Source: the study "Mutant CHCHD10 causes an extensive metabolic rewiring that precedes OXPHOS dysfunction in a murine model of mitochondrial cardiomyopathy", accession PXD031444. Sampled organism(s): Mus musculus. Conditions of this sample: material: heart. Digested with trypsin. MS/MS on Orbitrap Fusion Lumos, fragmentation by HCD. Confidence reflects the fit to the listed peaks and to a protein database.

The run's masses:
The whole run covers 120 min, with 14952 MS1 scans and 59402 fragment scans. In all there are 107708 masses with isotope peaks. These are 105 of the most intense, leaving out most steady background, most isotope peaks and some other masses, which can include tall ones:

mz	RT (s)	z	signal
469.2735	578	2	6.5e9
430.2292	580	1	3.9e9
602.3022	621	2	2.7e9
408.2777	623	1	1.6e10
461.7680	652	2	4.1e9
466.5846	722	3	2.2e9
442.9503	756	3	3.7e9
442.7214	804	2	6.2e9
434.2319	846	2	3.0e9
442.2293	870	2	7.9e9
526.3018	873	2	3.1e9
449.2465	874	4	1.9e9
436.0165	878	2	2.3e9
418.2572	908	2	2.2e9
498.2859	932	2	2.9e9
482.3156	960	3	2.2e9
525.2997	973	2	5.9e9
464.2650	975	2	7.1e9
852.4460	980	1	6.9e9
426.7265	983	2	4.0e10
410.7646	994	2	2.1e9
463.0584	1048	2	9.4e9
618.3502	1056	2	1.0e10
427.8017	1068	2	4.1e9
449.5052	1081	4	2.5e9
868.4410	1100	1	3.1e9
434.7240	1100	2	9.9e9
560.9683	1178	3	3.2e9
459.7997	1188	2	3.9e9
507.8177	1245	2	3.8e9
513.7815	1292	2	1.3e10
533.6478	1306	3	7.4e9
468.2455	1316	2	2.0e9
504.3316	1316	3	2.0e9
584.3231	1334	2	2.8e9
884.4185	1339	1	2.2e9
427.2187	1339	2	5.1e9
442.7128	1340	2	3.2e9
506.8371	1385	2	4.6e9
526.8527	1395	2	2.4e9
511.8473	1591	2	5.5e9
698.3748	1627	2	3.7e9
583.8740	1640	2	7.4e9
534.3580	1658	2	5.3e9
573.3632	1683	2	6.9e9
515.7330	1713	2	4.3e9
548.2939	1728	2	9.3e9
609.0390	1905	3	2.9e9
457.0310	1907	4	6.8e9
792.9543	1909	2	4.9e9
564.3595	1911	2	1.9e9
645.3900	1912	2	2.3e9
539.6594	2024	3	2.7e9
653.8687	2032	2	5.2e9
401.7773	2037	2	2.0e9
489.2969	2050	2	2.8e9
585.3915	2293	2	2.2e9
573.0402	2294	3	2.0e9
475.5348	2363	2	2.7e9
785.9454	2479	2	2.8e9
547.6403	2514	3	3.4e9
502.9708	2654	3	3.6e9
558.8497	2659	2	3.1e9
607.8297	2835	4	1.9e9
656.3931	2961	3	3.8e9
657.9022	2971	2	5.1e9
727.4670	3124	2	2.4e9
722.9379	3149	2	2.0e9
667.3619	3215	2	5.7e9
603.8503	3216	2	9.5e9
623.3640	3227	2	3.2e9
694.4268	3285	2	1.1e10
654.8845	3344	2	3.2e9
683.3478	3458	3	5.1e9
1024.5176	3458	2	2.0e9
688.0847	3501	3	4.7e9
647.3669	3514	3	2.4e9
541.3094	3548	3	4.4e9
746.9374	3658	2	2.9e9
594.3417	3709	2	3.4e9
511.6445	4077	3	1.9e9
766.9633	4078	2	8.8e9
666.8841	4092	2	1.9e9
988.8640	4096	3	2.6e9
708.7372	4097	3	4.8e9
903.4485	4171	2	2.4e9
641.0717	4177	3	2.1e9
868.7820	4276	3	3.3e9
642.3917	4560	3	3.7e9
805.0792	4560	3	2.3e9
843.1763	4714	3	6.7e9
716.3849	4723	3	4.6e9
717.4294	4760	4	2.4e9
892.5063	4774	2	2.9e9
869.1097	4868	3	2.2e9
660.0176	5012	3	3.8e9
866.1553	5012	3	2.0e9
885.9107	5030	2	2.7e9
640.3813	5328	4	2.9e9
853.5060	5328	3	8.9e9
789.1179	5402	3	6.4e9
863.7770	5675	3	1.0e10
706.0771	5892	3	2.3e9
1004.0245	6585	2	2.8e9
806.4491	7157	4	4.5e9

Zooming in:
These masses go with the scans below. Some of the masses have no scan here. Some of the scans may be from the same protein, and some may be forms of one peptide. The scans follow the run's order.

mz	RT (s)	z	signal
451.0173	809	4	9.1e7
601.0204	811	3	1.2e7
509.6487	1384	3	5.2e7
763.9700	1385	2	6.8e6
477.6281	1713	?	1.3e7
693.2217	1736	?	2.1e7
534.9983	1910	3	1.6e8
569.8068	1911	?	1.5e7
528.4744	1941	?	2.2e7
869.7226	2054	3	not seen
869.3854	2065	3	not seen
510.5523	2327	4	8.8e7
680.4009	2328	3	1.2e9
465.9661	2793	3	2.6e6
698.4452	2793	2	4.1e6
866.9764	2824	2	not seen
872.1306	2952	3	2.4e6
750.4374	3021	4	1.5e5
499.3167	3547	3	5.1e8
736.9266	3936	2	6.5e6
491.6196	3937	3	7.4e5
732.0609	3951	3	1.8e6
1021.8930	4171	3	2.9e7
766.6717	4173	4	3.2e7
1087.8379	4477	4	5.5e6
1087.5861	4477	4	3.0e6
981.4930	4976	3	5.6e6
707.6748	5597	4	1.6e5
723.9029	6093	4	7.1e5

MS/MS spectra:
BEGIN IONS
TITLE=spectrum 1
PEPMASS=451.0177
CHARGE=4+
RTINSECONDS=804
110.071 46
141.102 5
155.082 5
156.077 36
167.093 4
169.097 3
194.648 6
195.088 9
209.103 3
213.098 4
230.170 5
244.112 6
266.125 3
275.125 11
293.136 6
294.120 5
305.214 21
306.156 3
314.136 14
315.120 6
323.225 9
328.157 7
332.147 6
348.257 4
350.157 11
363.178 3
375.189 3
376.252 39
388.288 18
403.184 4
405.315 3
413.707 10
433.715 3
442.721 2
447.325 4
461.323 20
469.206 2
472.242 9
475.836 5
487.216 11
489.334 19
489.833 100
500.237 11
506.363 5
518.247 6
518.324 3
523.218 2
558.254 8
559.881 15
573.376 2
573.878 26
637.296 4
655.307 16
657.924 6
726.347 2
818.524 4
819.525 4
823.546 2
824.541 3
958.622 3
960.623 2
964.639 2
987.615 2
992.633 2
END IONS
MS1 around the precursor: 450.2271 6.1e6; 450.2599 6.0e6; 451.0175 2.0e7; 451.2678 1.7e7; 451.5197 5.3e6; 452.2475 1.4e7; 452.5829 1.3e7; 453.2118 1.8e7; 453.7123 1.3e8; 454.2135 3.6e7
Best hit: [TMTpro]-ALK[TMTpro]GPAPAHGHH
Est. probability: 0.99
Alternative assignments: n/a
Labelled peaks:
110.071	imm(H)
141.102	PA-CO internal
155.082	GP internal
156.077	y1
167.093	HG-CO internal
169.097	PA internal
195.088	HG internal
209.103	AH internal
244.112	y4^2
266.125	AHG internal
275.125	y2-H2O
293.136	y2
305.214	tag ion
306.156	PAH internal
328.157	y6^2
332.147	y3-H2O
348.257	a1
350.157	y3
363.178	PAHG internal
376.252	b1
403.184	AHGH internal
461.323	b3^2
469.206	y4-H2O
487.216	y4
489.334	b2
489.833	b4^2
500.237	PAHGH internal
558.254	y5
573.878	b6^2
655.307	y6
657.924	b8^2
726.347	y7

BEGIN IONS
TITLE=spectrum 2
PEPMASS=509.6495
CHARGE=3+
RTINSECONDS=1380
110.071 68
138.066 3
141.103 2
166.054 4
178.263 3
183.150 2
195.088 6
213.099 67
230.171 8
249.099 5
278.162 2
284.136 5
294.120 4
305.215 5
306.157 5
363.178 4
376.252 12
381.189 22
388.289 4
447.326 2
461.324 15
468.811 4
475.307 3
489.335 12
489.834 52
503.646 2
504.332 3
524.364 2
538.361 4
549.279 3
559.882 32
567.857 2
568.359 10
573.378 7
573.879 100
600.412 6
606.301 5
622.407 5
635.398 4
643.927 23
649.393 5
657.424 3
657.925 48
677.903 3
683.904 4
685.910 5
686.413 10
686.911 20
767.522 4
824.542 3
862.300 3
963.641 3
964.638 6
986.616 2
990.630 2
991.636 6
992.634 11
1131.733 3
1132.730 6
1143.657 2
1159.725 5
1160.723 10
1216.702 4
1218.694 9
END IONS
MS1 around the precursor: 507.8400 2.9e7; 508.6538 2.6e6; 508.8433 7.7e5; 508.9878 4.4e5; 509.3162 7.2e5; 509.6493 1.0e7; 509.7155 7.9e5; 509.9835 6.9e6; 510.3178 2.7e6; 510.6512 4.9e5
Compared with scan 1, this peptide measures about 274.12 Da lighter. Shared peaks include that scan's b1, b2, b3^2, b4^2, b6^2 and b8^2. Moved by the same mass: that scan's y4 to 213.099 (y2 here), y5 to 284.136 (y3 here), y6 to 381.189 (y4 here).
Best hit: [TMTpro]-ALK[TMTpro]GPAPAHG
Est. probability: 0.99
Alternative assignments: n/a
Labelled peaks:
110.071	imm(H)
195.088	y2-H2O
213.099	y2
284.136	y3
305.215	tag ion
306.157	PAH internal
363.178	y4-H2O
376.252	b1
381.189	y4
461.324	b3^2
489.335	b2
489.834	b4^2
503.646	prec-H2O^3
538.361	b5^2
549.279	y6
573.879	b6^2
606.301	y7
622.407	b7^2
657.925	b8^2

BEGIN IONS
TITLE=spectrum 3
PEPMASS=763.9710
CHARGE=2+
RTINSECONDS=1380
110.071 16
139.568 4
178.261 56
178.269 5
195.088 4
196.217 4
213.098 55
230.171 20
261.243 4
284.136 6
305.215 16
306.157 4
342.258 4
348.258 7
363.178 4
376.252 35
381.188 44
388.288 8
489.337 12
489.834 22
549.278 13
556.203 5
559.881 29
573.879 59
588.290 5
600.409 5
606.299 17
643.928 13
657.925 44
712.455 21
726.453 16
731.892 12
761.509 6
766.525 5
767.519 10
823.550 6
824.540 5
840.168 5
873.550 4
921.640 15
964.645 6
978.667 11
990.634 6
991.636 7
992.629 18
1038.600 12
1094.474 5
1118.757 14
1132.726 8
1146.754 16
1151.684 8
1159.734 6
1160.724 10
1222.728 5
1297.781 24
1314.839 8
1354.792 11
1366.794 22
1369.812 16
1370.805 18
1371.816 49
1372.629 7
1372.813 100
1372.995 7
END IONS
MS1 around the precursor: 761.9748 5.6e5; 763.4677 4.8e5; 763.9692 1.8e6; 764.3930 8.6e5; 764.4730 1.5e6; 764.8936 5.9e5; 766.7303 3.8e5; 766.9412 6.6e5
The same neutral mass as scan 2, at another charge and at about the same time. The peaks in common include that scan's b2, b6^2, b8^2, y2, y3, y4, y6 and y7.
Best hit: [TMTpro]-ALK[TMTpro]GPAPAHG
Est. probability: 0.99
Alternative assignments: n/a
Labelled peaks:
110.071	imm(H)
195.088	y2-H2O
213.098	y2
284.136	y3
305.215	tag ion
306.157	PAH internal
348.258	a1
363.178	y4-H2O
376.252	b1
381.188	y4
489.337	b2
549.278	y6
573.879	b6^2
606.299	y7
657.925	b8^2
726.453	b9^2
921.640	b3
978.667	b4
1038.600	y8
1118.757	a6
1146.754	b6
1151.684	y9
1314.839	b8

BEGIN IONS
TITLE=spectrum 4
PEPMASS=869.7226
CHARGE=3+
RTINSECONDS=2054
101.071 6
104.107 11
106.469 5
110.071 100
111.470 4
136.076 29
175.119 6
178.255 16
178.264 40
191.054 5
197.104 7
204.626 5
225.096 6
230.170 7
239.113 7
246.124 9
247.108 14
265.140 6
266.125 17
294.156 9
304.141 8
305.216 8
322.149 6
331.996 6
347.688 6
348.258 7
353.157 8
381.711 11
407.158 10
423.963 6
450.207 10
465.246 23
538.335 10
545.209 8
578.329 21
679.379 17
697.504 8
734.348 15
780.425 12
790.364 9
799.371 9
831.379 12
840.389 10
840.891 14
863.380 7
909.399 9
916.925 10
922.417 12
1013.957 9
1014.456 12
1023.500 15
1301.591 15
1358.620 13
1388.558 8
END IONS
Best hit: [TMTpro]-C[Carbamidomethyl]LTTNEYDGHTTYPSHQYD selected as M+1
Est. probability: 0.70
Alternative assignments: anything else 0.30
Labelled peaks:
101.071	imm(Q)
110.071	imm(H)
136.076	imm(Y)
197.104	SH-CO internal
225.096	SH internal
239.113	HT internal
266.125	HQ internal
304.141	PSH-H2O internal
305.216	tag ion
322.149	PSH internal
353.157	SHQ internal
407.158	y3-H2O
450.207	PSHQ internal
465.246	b1
578.329	b2
679.379	b3
780.425	b4
840.389	b12-H2O^2
840.891	b12-H2O^2 isotope
863.380	prec-H2O^3
922.417	b13-NH3^2
1013.957	b15-H2O^2
1014.456	b15-NH3^2
1023.500	b6
1301.591	b8
1358.620	b9

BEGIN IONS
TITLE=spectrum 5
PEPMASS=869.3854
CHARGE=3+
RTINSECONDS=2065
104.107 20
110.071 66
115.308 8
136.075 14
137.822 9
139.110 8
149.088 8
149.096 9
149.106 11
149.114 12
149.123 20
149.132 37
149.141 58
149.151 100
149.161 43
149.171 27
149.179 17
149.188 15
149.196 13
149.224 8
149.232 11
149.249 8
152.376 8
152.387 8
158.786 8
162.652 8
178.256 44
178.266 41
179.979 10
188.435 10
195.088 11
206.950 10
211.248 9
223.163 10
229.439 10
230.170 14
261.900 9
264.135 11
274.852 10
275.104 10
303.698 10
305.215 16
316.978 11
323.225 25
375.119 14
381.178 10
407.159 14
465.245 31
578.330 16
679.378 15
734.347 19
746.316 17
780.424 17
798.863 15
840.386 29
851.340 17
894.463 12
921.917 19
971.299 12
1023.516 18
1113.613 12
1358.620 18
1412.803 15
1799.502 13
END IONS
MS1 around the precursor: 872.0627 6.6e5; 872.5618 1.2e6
Best hit: [TMTpro]-C[Carbamidomethyl]LTTNEYDGHTTYPSHQYD
Est. probability: 0.99
Alternative assignments: n/a
Labelled peaks:
110.071	imm(H)
136.075	imm(Y)
305.215	tag ion
407.159	y3-H2O
465.245	b1
578.330	b2
679.378	b3
746.316	y6
780.424	b4
798.863	b11^2
840.386	b12-H2O^2
894.463	b5
921.917	b13-H2O^2
1023.516	b6
1358.620	b9

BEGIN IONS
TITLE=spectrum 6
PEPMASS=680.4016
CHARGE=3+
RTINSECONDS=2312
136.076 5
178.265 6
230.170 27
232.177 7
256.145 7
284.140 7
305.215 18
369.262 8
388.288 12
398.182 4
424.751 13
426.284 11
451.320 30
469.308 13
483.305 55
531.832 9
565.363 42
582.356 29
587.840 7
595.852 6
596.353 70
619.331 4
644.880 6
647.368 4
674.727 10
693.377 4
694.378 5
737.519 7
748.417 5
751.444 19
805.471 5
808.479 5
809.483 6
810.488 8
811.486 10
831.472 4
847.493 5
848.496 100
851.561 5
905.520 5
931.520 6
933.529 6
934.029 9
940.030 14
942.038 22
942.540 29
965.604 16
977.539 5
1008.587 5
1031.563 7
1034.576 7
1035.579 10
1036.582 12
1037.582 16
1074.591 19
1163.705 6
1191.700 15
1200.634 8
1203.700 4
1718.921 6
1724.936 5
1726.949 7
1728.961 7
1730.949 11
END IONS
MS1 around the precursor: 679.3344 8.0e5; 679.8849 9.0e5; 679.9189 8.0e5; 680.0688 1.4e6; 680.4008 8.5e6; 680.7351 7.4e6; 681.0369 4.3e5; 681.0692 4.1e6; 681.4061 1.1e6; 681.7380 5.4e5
Best hit: [TMTpro]-K[TMTpro]NNPEPWNK[TMTpro]
Est. probability: 0.99
Alternative assignments: n/a
Labelled peaks:
256.145	PW-CO internal
284.140	PW internal
305.215	tag ion
369.262	b1^2
398.182	PWN internal
424.751	y4^2
426.284	b2^2
451.320	y1
483.305	b3^2
531.832	b4^2
565.363	y2
587.840	b5-NH3^2
596.353	b5^2
644.880	b6^2
674.727	prec-NH3^3
737.519	b1
751.444	y3
831.472	y4-NH3
848.496	y4
851.561	b2
965.604	b3
977.539	y5
1074.591	y6
1163.705	a5
1191.700	b5

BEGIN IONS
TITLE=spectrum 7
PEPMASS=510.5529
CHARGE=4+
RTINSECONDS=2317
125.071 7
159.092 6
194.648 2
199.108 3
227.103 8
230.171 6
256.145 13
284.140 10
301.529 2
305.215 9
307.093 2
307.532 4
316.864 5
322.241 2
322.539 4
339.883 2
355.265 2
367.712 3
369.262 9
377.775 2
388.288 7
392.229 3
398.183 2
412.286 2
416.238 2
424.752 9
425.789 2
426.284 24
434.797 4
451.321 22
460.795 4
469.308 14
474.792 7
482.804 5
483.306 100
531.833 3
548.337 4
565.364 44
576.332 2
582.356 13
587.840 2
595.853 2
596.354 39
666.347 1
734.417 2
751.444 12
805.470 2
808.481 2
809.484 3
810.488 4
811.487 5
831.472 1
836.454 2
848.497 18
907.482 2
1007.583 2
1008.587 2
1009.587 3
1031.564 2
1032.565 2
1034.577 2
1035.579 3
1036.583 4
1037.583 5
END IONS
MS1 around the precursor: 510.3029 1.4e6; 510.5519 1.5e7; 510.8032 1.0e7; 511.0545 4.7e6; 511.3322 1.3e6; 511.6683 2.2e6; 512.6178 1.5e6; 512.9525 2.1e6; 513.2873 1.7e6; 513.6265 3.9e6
The same neutral mass as scan 6, in a different charge state and at about the same time. Shared peaks include scan 6's b3^2, b4^2, b5^2, y1, y2, y3, y4 and y4^2.
Best hit: [TMTpro]-K[TMTpro]NNPEPWNK[TMTpro]
Est. probability: 0.99
Alternative assignments: n/a
Labelled peaks:
159.092	imm(W)
199.108	PE-CO internal
227.103	PE internal
256.145	PW-CO internal
284.140	PW internal
305.215	tag ion
367.712	y3-NH3^2
369.262	b1^2
398.183	PWN internal
416.238	y4-NH3^2
424.752	y4^2
426.284	b2^2
451.321	y1
474.792	b3-NH3^2
483.306	b3^2
531.833	b4^2
548.337	y2-NH3
565.364	y2
587.840	b5-NH3^2
596.354	b5^2
734.417	y3-NH3
751.444	y3
831.472	y4-NH3
848.497	y4

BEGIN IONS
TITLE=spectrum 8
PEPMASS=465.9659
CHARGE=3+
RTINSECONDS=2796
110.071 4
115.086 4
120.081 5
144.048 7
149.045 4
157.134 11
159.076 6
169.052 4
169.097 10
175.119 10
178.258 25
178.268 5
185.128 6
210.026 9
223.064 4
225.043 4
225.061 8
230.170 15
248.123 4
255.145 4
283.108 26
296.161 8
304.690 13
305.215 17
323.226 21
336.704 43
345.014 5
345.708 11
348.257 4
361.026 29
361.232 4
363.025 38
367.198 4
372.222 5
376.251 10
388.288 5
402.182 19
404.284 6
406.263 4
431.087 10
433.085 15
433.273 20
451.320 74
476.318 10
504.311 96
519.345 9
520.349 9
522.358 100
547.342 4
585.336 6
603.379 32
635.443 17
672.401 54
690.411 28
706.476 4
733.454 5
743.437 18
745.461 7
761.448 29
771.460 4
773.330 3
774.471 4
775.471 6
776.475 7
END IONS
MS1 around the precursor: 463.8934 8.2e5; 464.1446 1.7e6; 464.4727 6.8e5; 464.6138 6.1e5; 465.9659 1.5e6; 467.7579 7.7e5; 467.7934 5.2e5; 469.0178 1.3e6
Best hit: [TMTpro]-AGAVSALAK[TMTpro]
Est. probability: 0.99
Alternative assignments: n/a
Labelled peaks:
157.134	AL-CO internal
159.076	SA internal
185.128	AL internal
305.215	tag ion
348.257	a1
376.251	b1
433.273	b2
451.320	y1
476.318	a3
504.311	b3
522.358	y2
603.379	b4
635.443	y3
672.401	b5-H2O
690.411	b5
706.476	y4
733.454	a6
743.437	b6-H2O
761.448	b6

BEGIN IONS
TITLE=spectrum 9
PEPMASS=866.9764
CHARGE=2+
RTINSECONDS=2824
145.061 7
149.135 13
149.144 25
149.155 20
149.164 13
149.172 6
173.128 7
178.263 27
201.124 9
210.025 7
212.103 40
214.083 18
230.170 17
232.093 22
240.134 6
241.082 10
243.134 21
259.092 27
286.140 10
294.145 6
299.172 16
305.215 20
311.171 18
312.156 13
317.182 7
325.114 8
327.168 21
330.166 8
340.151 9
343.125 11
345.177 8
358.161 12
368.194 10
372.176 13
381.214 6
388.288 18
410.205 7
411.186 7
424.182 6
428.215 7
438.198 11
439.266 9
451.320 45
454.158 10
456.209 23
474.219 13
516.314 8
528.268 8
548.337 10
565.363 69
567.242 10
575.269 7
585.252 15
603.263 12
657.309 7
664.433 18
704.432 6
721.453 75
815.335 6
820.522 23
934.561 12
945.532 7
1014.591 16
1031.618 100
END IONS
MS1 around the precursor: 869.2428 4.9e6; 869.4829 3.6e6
Best hit: SGSLEEVPNVGVNK[TMTpro]
Est. probability: 0.99
Alternative assignments: n/a
Labelled peaks:
145.061	b2
173.128	SL-CO internal
201.124	SL internal
212.103	PN internal
214.083	b3-H2O
232.093	b3
241.082	EE-H2O internal
243.134	LE internal
259.092	EE internal
305.215	tag ion
311.171	VPN internal
312.156	SLE-H2O internal
317.182	a4
327.168	b4-H2O
330.166	SLE internal
340.151	EEV-H2O internal
345.177	b4
358.161	EEV internal
368.194	PNVG internal
372.176	LEE internal
451.320	y1
456.209	b5-H2O
474.219	b5
516.314	y7^2
548.337	y2-NH3
565.363	y2
575.269	a6
585.252	b6-H2O
603.263	b6
664.433	y3
704.432	y4-NH3
721.453	y4
820.522	y5
934.561	y6
1014.591	y7-NH3
1031.618	y7

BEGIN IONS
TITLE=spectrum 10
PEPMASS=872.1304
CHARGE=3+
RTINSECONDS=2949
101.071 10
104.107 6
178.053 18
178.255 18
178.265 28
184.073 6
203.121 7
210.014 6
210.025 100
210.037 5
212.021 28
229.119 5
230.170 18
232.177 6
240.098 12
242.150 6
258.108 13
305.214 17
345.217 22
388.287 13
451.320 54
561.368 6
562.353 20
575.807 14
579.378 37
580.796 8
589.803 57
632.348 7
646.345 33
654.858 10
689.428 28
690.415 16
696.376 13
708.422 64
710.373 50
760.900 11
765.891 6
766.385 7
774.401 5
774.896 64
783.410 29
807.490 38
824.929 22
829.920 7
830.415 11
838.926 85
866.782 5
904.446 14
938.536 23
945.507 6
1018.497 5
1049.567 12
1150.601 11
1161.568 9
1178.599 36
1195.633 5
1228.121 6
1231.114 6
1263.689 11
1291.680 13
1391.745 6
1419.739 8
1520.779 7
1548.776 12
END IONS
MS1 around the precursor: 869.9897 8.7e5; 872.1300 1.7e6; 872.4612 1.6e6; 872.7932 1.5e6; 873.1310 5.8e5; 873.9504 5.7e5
Best hit: [TMTpro]-RLDGESSELQEQMVEQK[TMTpro]
Est. probability: 0.99
Alternative assignments: n/a
Labelled peaks:
101.071	imm(Q)
229.119	LD internal
240.098	QE-H2O internal
242.150	LQ internal
258.108	QE internal
305.214	tag ion
345.217	b3^2
451.320	y1
561.368	y2-H2O
562.353	y2-NH3
579.378	y2
580.796	b8-H2O^2
589.803	b8^2
646.345	b9^2
689.428	b3
690.415	y3-H2O
708.422	y3
710.373	b10^2
765.891	b11-H2O^2
766.385	b11-NH3^2
774.401	y10-H2O^2
774.896	b11^2
783.410	y10^2
807.490	y4
829.920	b12-H2O^2
830.415	b12-NH3^2
838.926	b12^2
904.446	b13^2
938.536	y5
1018.497	b15^2
1150.601	a8
1161.568	b8-NH3
1178.599	b8
1195.633	y7
1263.689	a9
1291.680	b9
1391.745	a10
1419.739	b10
1548.776	b11

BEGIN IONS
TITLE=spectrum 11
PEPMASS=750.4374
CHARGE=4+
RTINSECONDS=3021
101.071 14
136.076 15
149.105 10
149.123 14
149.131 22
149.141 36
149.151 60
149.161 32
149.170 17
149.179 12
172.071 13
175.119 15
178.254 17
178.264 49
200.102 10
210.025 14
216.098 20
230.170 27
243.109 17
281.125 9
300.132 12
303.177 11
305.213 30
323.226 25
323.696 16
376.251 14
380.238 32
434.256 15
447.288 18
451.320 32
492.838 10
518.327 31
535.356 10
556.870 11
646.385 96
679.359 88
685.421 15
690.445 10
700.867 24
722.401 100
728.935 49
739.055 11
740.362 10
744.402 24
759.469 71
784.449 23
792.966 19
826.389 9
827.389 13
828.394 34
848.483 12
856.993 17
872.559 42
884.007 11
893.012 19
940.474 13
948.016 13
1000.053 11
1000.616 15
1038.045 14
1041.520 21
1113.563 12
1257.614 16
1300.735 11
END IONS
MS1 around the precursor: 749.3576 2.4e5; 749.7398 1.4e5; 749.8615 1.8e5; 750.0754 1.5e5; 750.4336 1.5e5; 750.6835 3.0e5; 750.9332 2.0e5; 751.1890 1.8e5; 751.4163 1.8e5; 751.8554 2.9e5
Best hit: [TMTpro]-AAAQLLQSQAQQSGAQ[Deamidated]QTK[TMTpro]K[TMTpro]
Est. probability: 0.85
Alternative assignments: [TMTpro]-AAAQLLQSQAQQSGAQQ[Deamidated]TK[TMTpro]K[TMTpro] 0.10
Labelled peaks (first sequence):
101.071	imm(Q)
216.098	SGA internal
305.213	tag ion
376.251	b1
447.288	b2
451.320	y1
492.838	y3^2
518.327	b3
556.870	y4^2
646.385	b4
685.421	y7^2
728.935	y8^2
759.469	b5
784.449	y9-NH3^2
792.966	y9^2
848.483	y10-NH3^2
856.993	y10^2
872.559	b6
884.007	y11-NH3^2
948.016	y12-NH3^2
1000.053	y13^2
1000.616	b7

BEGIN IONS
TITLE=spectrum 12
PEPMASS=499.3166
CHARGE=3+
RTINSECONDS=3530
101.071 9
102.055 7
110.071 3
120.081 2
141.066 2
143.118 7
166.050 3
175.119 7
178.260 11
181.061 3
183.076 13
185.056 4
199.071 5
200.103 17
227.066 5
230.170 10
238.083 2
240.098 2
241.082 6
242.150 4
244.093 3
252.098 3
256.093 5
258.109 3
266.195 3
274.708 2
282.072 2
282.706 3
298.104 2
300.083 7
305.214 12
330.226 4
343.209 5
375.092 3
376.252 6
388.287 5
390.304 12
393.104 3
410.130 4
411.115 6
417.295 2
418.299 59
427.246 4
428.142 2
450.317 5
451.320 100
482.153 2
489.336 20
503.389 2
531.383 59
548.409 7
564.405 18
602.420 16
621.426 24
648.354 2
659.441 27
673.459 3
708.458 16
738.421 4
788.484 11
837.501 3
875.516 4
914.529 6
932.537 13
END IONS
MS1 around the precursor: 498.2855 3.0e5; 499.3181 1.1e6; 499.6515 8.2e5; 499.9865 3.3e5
Best hit: [TMTpro]-ILQESGLK[TMTpro]
Est. probability: 0.90
Alternative assignments: n/a
Labelled peaks:
101.071	imm(Q)
102.055	imm(E)
240.098	QE-H2O internal
242.150	LQ internal
258.109	QE internal
282.706	y2^2
305.214	tag ion
390.304	a1
418.299	b1
451.320	y1
503.389	a2
531.383	b2
564.405	y2
621.426	y3
659.441	b3
708.458	y4
788.484	b4
837.501	y5
875.516	b5
914.529	b6-H2O
932.537	b6

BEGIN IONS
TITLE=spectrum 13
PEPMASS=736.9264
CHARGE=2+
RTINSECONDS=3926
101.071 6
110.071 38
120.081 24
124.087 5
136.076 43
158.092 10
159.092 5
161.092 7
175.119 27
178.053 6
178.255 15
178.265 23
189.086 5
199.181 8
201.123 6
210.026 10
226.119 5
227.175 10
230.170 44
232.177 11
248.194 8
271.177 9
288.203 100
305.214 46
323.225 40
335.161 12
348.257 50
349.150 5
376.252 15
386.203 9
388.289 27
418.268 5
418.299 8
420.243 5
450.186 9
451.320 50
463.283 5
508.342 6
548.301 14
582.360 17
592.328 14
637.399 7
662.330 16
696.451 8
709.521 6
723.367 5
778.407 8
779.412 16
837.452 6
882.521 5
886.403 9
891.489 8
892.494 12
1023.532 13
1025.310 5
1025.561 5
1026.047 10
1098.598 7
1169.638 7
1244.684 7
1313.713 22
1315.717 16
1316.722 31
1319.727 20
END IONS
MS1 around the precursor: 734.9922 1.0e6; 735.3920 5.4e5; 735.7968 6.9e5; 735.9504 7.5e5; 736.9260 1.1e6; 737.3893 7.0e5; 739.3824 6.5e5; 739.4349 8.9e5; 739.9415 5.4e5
Best hit: [TMTpro]-ASEWLMK[TMTpro]
Est. probability: 0.98
Alternative assignments: n/a
Labelled peaks:
159.092	imm(W)
305.214	tag ion
348.257	a1
376.252	b1
451.320	y1
463.283	b2
582.360	y2
592.328	b3
778.407	b4
891.489	b5

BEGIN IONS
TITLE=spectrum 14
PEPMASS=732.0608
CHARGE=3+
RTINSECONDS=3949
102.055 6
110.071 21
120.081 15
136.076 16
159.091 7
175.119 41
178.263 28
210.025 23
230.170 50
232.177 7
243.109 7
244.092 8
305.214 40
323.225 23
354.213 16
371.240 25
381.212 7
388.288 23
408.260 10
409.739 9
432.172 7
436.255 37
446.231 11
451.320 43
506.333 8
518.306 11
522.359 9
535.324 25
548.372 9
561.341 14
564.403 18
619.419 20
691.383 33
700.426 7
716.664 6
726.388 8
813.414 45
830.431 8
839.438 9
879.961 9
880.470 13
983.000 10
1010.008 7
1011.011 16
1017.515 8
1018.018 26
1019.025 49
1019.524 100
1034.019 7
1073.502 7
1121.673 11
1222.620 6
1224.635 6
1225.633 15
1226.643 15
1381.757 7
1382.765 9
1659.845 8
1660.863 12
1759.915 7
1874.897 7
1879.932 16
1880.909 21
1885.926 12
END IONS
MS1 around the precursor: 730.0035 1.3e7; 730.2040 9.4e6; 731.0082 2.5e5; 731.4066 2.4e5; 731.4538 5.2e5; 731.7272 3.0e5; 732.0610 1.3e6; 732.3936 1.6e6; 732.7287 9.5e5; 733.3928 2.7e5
Best hit: [TMTpro]-MVYDMENGK[TMTpro]FPVR
Est. probability: 0.99
Alternative assignments: n/a
Labelled peaks:
102.055	imm(E)
120.081	imm(F)
136.076	imm(Y)
175.119	y1
305.214	tag ion
354.213	y3-NH3
371.240	y3
408.260	a1
436.255	b1
518.306	y4
535.324	b2
561.341	y7^2
691.383	y9^2
726.388	prec-NH3^3
813.414	b4
830.431	y11^2
879.961	y12^2
880.470	y12^2 isotope
1073.502	b6
1121.673	y7
1381.757	y9
1382.765	y9 isotope
1659.845	y11

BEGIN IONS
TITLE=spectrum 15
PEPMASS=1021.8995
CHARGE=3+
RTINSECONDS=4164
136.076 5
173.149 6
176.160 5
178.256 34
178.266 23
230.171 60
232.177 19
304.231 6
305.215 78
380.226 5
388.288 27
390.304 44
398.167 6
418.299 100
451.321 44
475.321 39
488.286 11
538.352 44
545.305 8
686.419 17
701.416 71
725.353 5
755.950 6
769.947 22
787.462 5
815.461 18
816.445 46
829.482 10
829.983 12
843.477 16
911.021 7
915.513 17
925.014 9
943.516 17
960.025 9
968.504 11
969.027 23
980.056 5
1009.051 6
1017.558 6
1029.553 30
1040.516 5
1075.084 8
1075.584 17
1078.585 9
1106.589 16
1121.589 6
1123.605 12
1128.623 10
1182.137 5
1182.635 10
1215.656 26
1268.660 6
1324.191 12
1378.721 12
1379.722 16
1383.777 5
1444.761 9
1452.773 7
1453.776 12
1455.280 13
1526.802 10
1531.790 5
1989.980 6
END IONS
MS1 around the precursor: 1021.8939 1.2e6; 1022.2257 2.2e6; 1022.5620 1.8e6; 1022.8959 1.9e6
Best hit: [TMTpro]-LGPNEQYK[TMTpro]FYSVNVDYSK[TMTpro]
Est. probability: 0.90
Alternative assignments: n/a
Labelled peaks:
136.076	imm(Y)
305.215	tag ion
390.304	a1
398.167	GPNE internal
418.299	b1
451.321	y1
475.321	b2
538.352	y2
686.419	b4
701.416	y3
769.947	b8^2
787.462	a5
815.461	b5
816.445	y4
843.477	b9^2
915.513	y5
925.014	b10^2
943.516	b6
1009.051	b12-H2O^2
1029.553	y6
1075.084	b13^2
1075.584	b13^2 isotope
1078.585	a7
1106.589	b7
1128.623	y7
1182.137	b15^2
1182.635	b15^2 isotope
1215.656	y8
1378.721	y9
1379.722	y9 isotope

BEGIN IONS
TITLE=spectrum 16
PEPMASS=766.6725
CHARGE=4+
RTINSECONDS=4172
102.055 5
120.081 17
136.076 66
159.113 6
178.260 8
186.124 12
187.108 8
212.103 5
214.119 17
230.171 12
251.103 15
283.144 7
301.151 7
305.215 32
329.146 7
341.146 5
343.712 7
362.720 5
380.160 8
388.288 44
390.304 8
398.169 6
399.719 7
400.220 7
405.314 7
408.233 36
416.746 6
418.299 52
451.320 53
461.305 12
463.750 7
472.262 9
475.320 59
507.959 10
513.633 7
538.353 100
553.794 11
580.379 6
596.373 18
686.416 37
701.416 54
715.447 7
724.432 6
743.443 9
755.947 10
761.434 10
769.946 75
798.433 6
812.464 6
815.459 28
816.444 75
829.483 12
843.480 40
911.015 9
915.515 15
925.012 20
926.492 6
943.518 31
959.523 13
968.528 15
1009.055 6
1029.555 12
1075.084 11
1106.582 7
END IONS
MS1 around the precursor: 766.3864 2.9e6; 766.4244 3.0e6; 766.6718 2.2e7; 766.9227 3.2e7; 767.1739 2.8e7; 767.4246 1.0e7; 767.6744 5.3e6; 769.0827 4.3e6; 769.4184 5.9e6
The same neutral mass as scan 15, in a different charge state and at about the same time. Recurring here: scan 15's b10^2, b13^2, y1, y2, y3, y4, y5 and y6.
Best hit: [TMTpro]-LGPNEQYK[TMTpro]FYSVNVDYSK[TMTpro]
Est. probability: 0.99
Alternative assignments: n/a
Labelled peaks:
102.055	imm(E)
120.081	imm(F)
136.076	imm(Y)
159.113	SV-CO internal
186.124	VN-CO internal
187.108	SV internal
212.103	PN internal
214.119	VN internal
251.103	YS internal
301.151	SVN internal
305.215	tag ion
329.146	NVD internal
341.146	PNE internal
380.160	FYS-H2O internal
390.304	a1
398.169	FYS internal
399.719	y4-H2O^2
400.220	SVNV internal
418.299	b1
451.320	y1
475.320	b2
538.353	y2
580.379	K[TMTpro]F internal
596.373	YK[TMTpro] internal
686.416	b4
701.416	y3
724.432	QYK[TMTpro] internal
743.443	YK[TMTpro]F internal
761.434	b8-NH3^2
769.946	b8^2
798.433	b5-NH3
815.459	b5
816.444	y4
843.480	b9^2
915.515	y5
925.012	b10^2
926.492	b6-NH3
943.518	b6
959.523	b11-H2O^2
968.528	b11^2
1009.055	b12-H2O^2
1029.555	y6
1075.084	b13^2
1106.582	b7

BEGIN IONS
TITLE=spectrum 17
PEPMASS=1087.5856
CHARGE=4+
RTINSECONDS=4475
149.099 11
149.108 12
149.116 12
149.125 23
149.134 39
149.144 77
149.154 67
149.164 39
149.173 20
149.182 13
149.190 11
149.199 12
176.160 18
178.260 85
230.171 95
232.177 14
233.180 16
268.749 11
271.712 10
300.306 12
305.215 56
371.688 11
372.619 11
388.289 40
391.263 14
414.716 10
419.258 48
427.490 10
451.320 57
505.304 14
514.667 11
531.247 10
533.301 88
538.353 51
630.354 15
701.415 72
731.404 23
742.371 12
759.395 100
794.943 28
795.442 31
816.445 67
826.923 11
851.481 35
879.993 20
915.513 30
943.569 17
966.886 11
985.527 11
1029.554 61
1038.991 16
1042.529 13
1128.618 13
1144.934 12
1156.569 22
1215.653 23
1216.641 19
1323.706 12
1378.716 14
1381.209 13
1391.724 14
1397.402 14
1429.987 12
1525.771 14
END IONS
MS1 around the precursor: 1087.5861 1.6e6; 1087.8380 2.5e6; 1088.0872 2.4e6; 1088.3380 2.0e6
Relative to scan 15, this peptide measures about 1283.64 Da heavier. The peaks in common include scan 15's y2, y3, y4, y5, y6, y7, y8 and y9.
Best hit: [TMTpro]-NNPEPWNK[TMTpro]LGPNEQYK[TMTpro]FYSVNVDYSK[TMTpro]
Est. probability: 0.99
Alternative assignments: n/a
Labelled peaks:
305.215	tag ion
391.263	a1
419.258	b1
451.320	y1
505.304	a2
533.301	b2
538.353	y2
630.354	b3
701.415	y3
731.404	a4
742.371	b4-NH3
759.395	b4
794.943	b8^2
795.442	b8^2 isotope
816.445	y4
851.481	b9^2
879.993	b10^2
915.513	y5
943.569	PWNK[TMTpro]L internal
1029.554	y6
1042.529	b6
1128.618	y7
1144.934	b21^3
1156.569	b7
1215.653	y8
1378.716	y9
1525.771	y10

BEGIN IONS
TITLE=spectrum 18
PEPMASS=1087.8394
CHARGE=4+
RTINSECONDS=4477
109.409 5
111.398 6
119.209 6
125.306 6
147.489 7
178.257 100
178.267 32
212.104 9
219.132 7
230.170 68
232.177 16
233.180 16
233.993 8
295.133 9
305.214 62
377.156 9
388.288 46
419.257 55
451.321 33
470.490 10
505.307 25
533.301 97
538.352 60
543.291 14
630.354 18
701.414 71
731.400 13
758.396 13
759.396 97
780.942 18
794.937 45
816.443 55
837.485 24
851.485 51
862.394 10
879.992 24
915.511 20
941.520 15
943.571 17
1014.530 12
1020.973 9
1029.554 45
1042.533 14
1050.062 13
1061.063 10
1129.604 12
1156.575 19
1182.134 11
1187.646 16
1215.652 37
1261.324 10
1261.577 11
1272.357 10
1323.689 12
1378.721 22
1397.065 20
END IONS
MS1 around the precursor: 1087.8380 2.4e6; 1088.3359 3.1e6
Best hit: [TMTpro]-NNPEPWNK[TMTpro]LGPNEQYK[TMTpro]FYSVNVDYSK[TMTpro] selected as M+1
Est. probability: 0.99
Alternative assignments: n/a
Labelled peaks:
212.104	NP internal
305.214	tag ion
419.257	b1
451.321	y1
505.307	a2
533.301	b2
538.352	y2
630.354	b3
701.414	y3
731.400	a4
759.396	b4
794.937	b8^2
816.443	y4
851.485	b9^2
879.992	b10^2
915.511	y5
941.520	b16^3
943.571	PWNK[TMTpro]L internal
1014.530	a6
1029.554	y6
1042.533	b6
1050.062	b13^2
1156.575	b7
1215.652	y8
1272.357	y24^3
1323.689	y17^2
1378.721	y9

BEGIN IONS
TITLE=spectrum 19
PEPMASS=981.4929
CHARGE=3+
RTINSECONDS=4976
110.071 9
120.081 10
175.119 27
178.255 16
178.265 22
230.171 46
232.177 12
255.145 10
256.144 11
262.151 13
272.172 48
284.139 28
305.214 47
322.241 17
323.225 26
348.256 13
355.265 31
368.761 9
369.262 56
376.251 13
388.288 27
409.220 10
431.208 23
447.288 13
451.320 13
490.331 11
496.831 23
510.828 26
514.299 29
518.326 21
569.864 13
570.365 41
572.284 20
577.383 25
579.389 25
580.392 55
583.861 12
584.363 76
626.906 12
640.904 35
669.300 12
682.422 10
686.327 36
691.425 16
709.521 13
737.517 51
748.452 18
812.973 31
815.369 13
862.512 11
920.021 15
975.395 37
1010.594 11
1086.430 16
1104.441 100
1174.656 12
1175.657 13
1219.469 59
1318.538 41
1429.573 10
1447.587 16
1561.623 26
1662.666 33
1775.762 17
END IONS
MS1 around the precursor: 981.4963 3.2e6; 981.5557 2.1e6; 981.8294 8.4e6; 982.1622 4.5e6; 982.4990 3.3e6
Best hit: [TMTpro]-K[TMTpro]PWFLTNEVDEC[Carbamidomethyl]ENYFSR
Est. probability: 0.99
Alternative assignments: n/a
Labelled peaks:
120.081	imm(F)
175.119	y1
256.144	PW-CO internal
262.151	y2
284.139	PW internal
305.214	tag ion
369.262	b1^2
409.220	y3
431.208	PWF internal
510.828	b3^2
572.284	y4
584.363	b4^2
640.904	b5^2
669.300	y5-NH3
682.422	b6-H2O^2
686.327	y5
691.425	b6^2
709.521	a1
737.517	b1
748.452	b7^2
812.973	b8^2
815.369	y6
862.512	b9^2
920.021	b10^2
975.395	y7
1086.430	y8-H2O
1104.441	y8
1219.469	y9
1318.538	y10
1429.573	y11-H2O
1447.587	y11
1561.623	y12
1662.666	y13
1775.762	y14

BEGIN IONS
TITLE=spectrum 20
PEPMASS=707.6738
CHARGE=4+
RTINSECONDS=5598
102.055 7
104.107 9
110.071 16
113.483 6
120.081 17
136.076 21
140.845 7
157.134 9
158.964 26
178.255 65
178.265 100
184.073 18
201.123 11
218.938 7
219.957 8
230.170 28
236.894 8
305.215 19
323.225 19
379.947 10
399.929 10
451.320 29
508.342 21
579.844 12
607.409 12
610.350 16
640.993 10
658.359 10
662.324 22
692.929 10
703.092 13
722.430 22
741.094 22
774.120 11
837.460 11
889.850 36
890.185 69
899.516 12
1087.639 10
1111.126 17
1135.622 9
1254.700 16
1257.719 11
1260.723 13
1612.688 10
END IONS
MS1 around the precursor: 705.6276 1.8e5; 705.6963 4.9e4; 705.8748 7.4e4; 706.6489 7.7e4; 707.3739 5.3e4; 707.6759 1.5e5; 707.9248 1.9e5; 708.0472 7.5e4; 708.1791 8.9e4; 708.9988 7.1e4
Best hit: [TMTpro]-ALRAELEALLSSK[TMTpro]DDVGK[TMTpro]
Est. probability: 0.99
Alternative assignments: n/a
Labelled peaks:
102.055	imm(E)
305.215	tag ion
323.225	b3^2
451.320	y1
508.342	y2
579.844	b8^2
607.409	y3
692.929	b10^2
722.430	y4
741.094	b15^3
774.120	b16^3
837.460	y5
1087.639	b7
1111.126	b15^2

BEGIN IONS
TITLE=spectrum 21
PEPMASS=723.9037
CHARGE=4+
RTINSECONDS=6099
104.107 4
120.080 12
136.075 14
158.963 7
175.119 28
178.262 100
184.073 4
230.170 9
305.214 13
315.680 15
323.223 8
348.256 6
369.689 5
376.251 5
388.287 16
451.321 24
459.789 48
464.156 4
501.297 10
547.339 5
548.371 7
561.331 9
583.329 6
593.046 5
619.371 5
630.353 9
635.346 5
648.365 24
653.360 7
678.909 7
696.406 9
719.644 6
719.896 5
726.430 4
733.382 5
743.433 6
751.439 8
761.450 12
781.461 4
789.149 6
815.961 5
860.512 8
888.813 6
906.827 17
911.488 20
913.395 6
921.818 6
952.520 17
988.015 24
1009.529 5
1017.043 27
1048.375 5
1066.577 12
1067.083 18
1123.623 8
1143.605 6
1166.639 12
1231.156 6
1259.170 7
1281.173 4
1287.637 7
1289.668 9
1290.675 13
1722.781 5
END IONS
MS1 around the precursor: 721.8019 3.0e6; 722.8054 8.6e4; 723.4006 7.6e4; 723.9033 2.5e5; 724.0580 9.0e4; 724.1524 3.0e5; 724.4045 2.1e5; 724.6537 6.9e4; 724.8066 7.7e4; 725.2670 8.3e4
Best hit: [TMTpro]-AGQSLVEC[Carbamidomethyl]LEQALRDVPK[TMTpro]DR
Est. probability: 0.99
Alternative assignments: n/a
Labelled peaks:
175.119	y1
305.214	tag ion
348.256	a1
376.251	b1
459.789	y5^2
501.297	y10^3
561.331	b3
630.353	b4-H2O
635.346	y13^3
648.365	b4
678.909	y9-NH3^2
719.644	prec-NH3^4
719.896	prec-NH3^4 isotope
743.433	b5-H2O
751.439	y10^2
761.450	b5
815.961	y11^2
860.512	b6
906.827	b19^3
952.520	y13^2
988.015	b15^2
1017.043	y14^2
1066.577	y15^2
1067.083	y15^2 isotope
1166.639	y17^2
1259.170	y19^2

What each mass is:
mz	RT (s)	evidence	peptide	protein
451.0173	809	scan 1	[TMTpro]-ALK[TMTpro]GPAPAHGHH	Atp5mj
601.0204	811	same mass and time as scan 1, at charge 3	[TMTpro]-ALK[TMTpro]GPAPAHGHH	Atp5mj
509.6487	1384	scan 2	[TMTpro]-ALK[TMTpro]GPAPAHG	Atp5mj
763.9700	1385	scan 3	[TMTpro]-ALK[TMTpro]GPAPAHG	Atp5mj
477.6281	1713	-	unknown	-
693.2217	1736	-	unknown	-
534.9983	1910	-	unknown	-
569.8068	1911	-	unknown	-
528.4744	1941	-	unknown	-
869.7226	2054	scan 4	[TMTpro]-C[Carbamidomethyl]LTTNEYDGHTTYPSHQYD selected as M+1 (uncertain)	Blvrb, if the peptide is right
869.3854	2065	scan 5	[TMTpro]-C[Carbamidomethyl]LTTNEYDGHTTYPSHQYD	Blvrb
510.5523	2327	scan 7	[TMTpro]-K[TMTpro]NNPEPWNK[TMTpro]	Ndufa4
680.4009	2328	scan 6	[TMTpro]-K[TMTpro]NNPEPWNK[TMTpro]	Ndufa4
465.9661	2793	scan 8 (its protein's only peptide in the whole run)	[TMTpro]-AGAVSALAK[TMTpro]	Copg1 (rests on one peptide)
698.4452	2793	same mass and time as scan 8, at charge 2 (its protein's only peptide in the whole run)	[TMTpro]-AGAVSALAK[TMTpro]	Copg1 (rests on one peptide)
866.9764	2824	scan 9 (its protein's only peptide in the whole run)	SGSLEEVPNVGVNK[TMTpro]	Blvra (rests on one peptide)
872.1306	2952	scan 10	[TMTpro]-RLDGESSELQEQMVEQK[TMTpro]	Myh14
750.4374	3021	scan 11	[TMTpro]-AAAQLLQSQAQQSGAQ[Deamidated]QTK[TMTpro]K[TMTpro] (site uncertain)	Septin11
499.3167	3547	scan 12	[TMTpro]-ILQESGLK[TMTpro]	Blvrb
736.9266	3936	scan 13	[TMTpro]-ASEWLMK[TMTpro]	Myh14
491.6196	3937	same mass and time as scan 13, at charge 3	[TMTpro]-ASEWLMK[TMTpro]	Myh14
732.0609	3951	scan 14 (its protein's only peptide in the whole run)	[TMTpro]-MVYDMENGK[TMTpro]FPVR	Ncstn (rests on one peptide)
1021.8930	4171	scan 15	[TMTpro]-LGPNEQYK[TMTpro]FYSVNVDYSK[TMTpro]	Ndufa4
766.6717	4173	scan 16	[TMTpro]-LGPNEQYK[TMTpro]FYSVNVDYSK[TMTpro]	Ndufa4
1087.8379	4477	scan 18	[TMTpro]-NNPEPWNK[TMTpro]LGPNEQYK[TMTpro]FYSVNVDYSK[TMTpro] selected as M+1	Ndufa4
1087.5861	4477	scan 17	[TMTpro]-NNPEPWNK[TMTpro]LGPNEQYK[TMTpro]FYSVNVDYSK[TMTpro]	Ndufa4
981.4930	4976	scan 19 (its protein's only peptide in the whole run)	[TMTpro]-K[TMTpro]PWFLTNEVDEC[Carbamidomethyl]ENYFSR	Nudt12 (rests on one peptide)
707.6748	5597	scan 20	[TMTpro]-ALRAELEALLSSK[TMTpro]DDVGK[TMTpro]	Myh14
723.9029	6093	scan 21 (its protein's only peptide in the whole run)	[TMTpro]-AGQSLVEC[Carbamidomethyl]LEQALRDVPK[TMTpro]DR	Entpd2 (rests on one peptide)

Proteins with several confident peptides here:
- Scans 1, 2 and 3: 2 peptides of ATP synthase F(0) complex subunit j, mitochondrial (Atp5mj, P56379). These scans cover residues 47-58 of its 58 residues.
- Scans 5 and 12: 2 peptides of Flavin reductase (NADPH) (Blvrb, Q923D2). These scans cover residues 138-145 and 188-206 of its 206 residues. Scan 4 may belong here too.
- Scans 6, 7, 15, 16, 17 and 18: 3 peptides of Cytochrome c oxidase subunit NDUFA4 (Ndufa4, Q62425). These scans cover residues 48-74 of its 82 residues.
- Scans 10, 13 and 20: 3 peptides of Myosin-14 (Myh14, Q6URW6). These scans cover residues 611-617, 1080-1096 and 1529-1546 of its 2000 residues.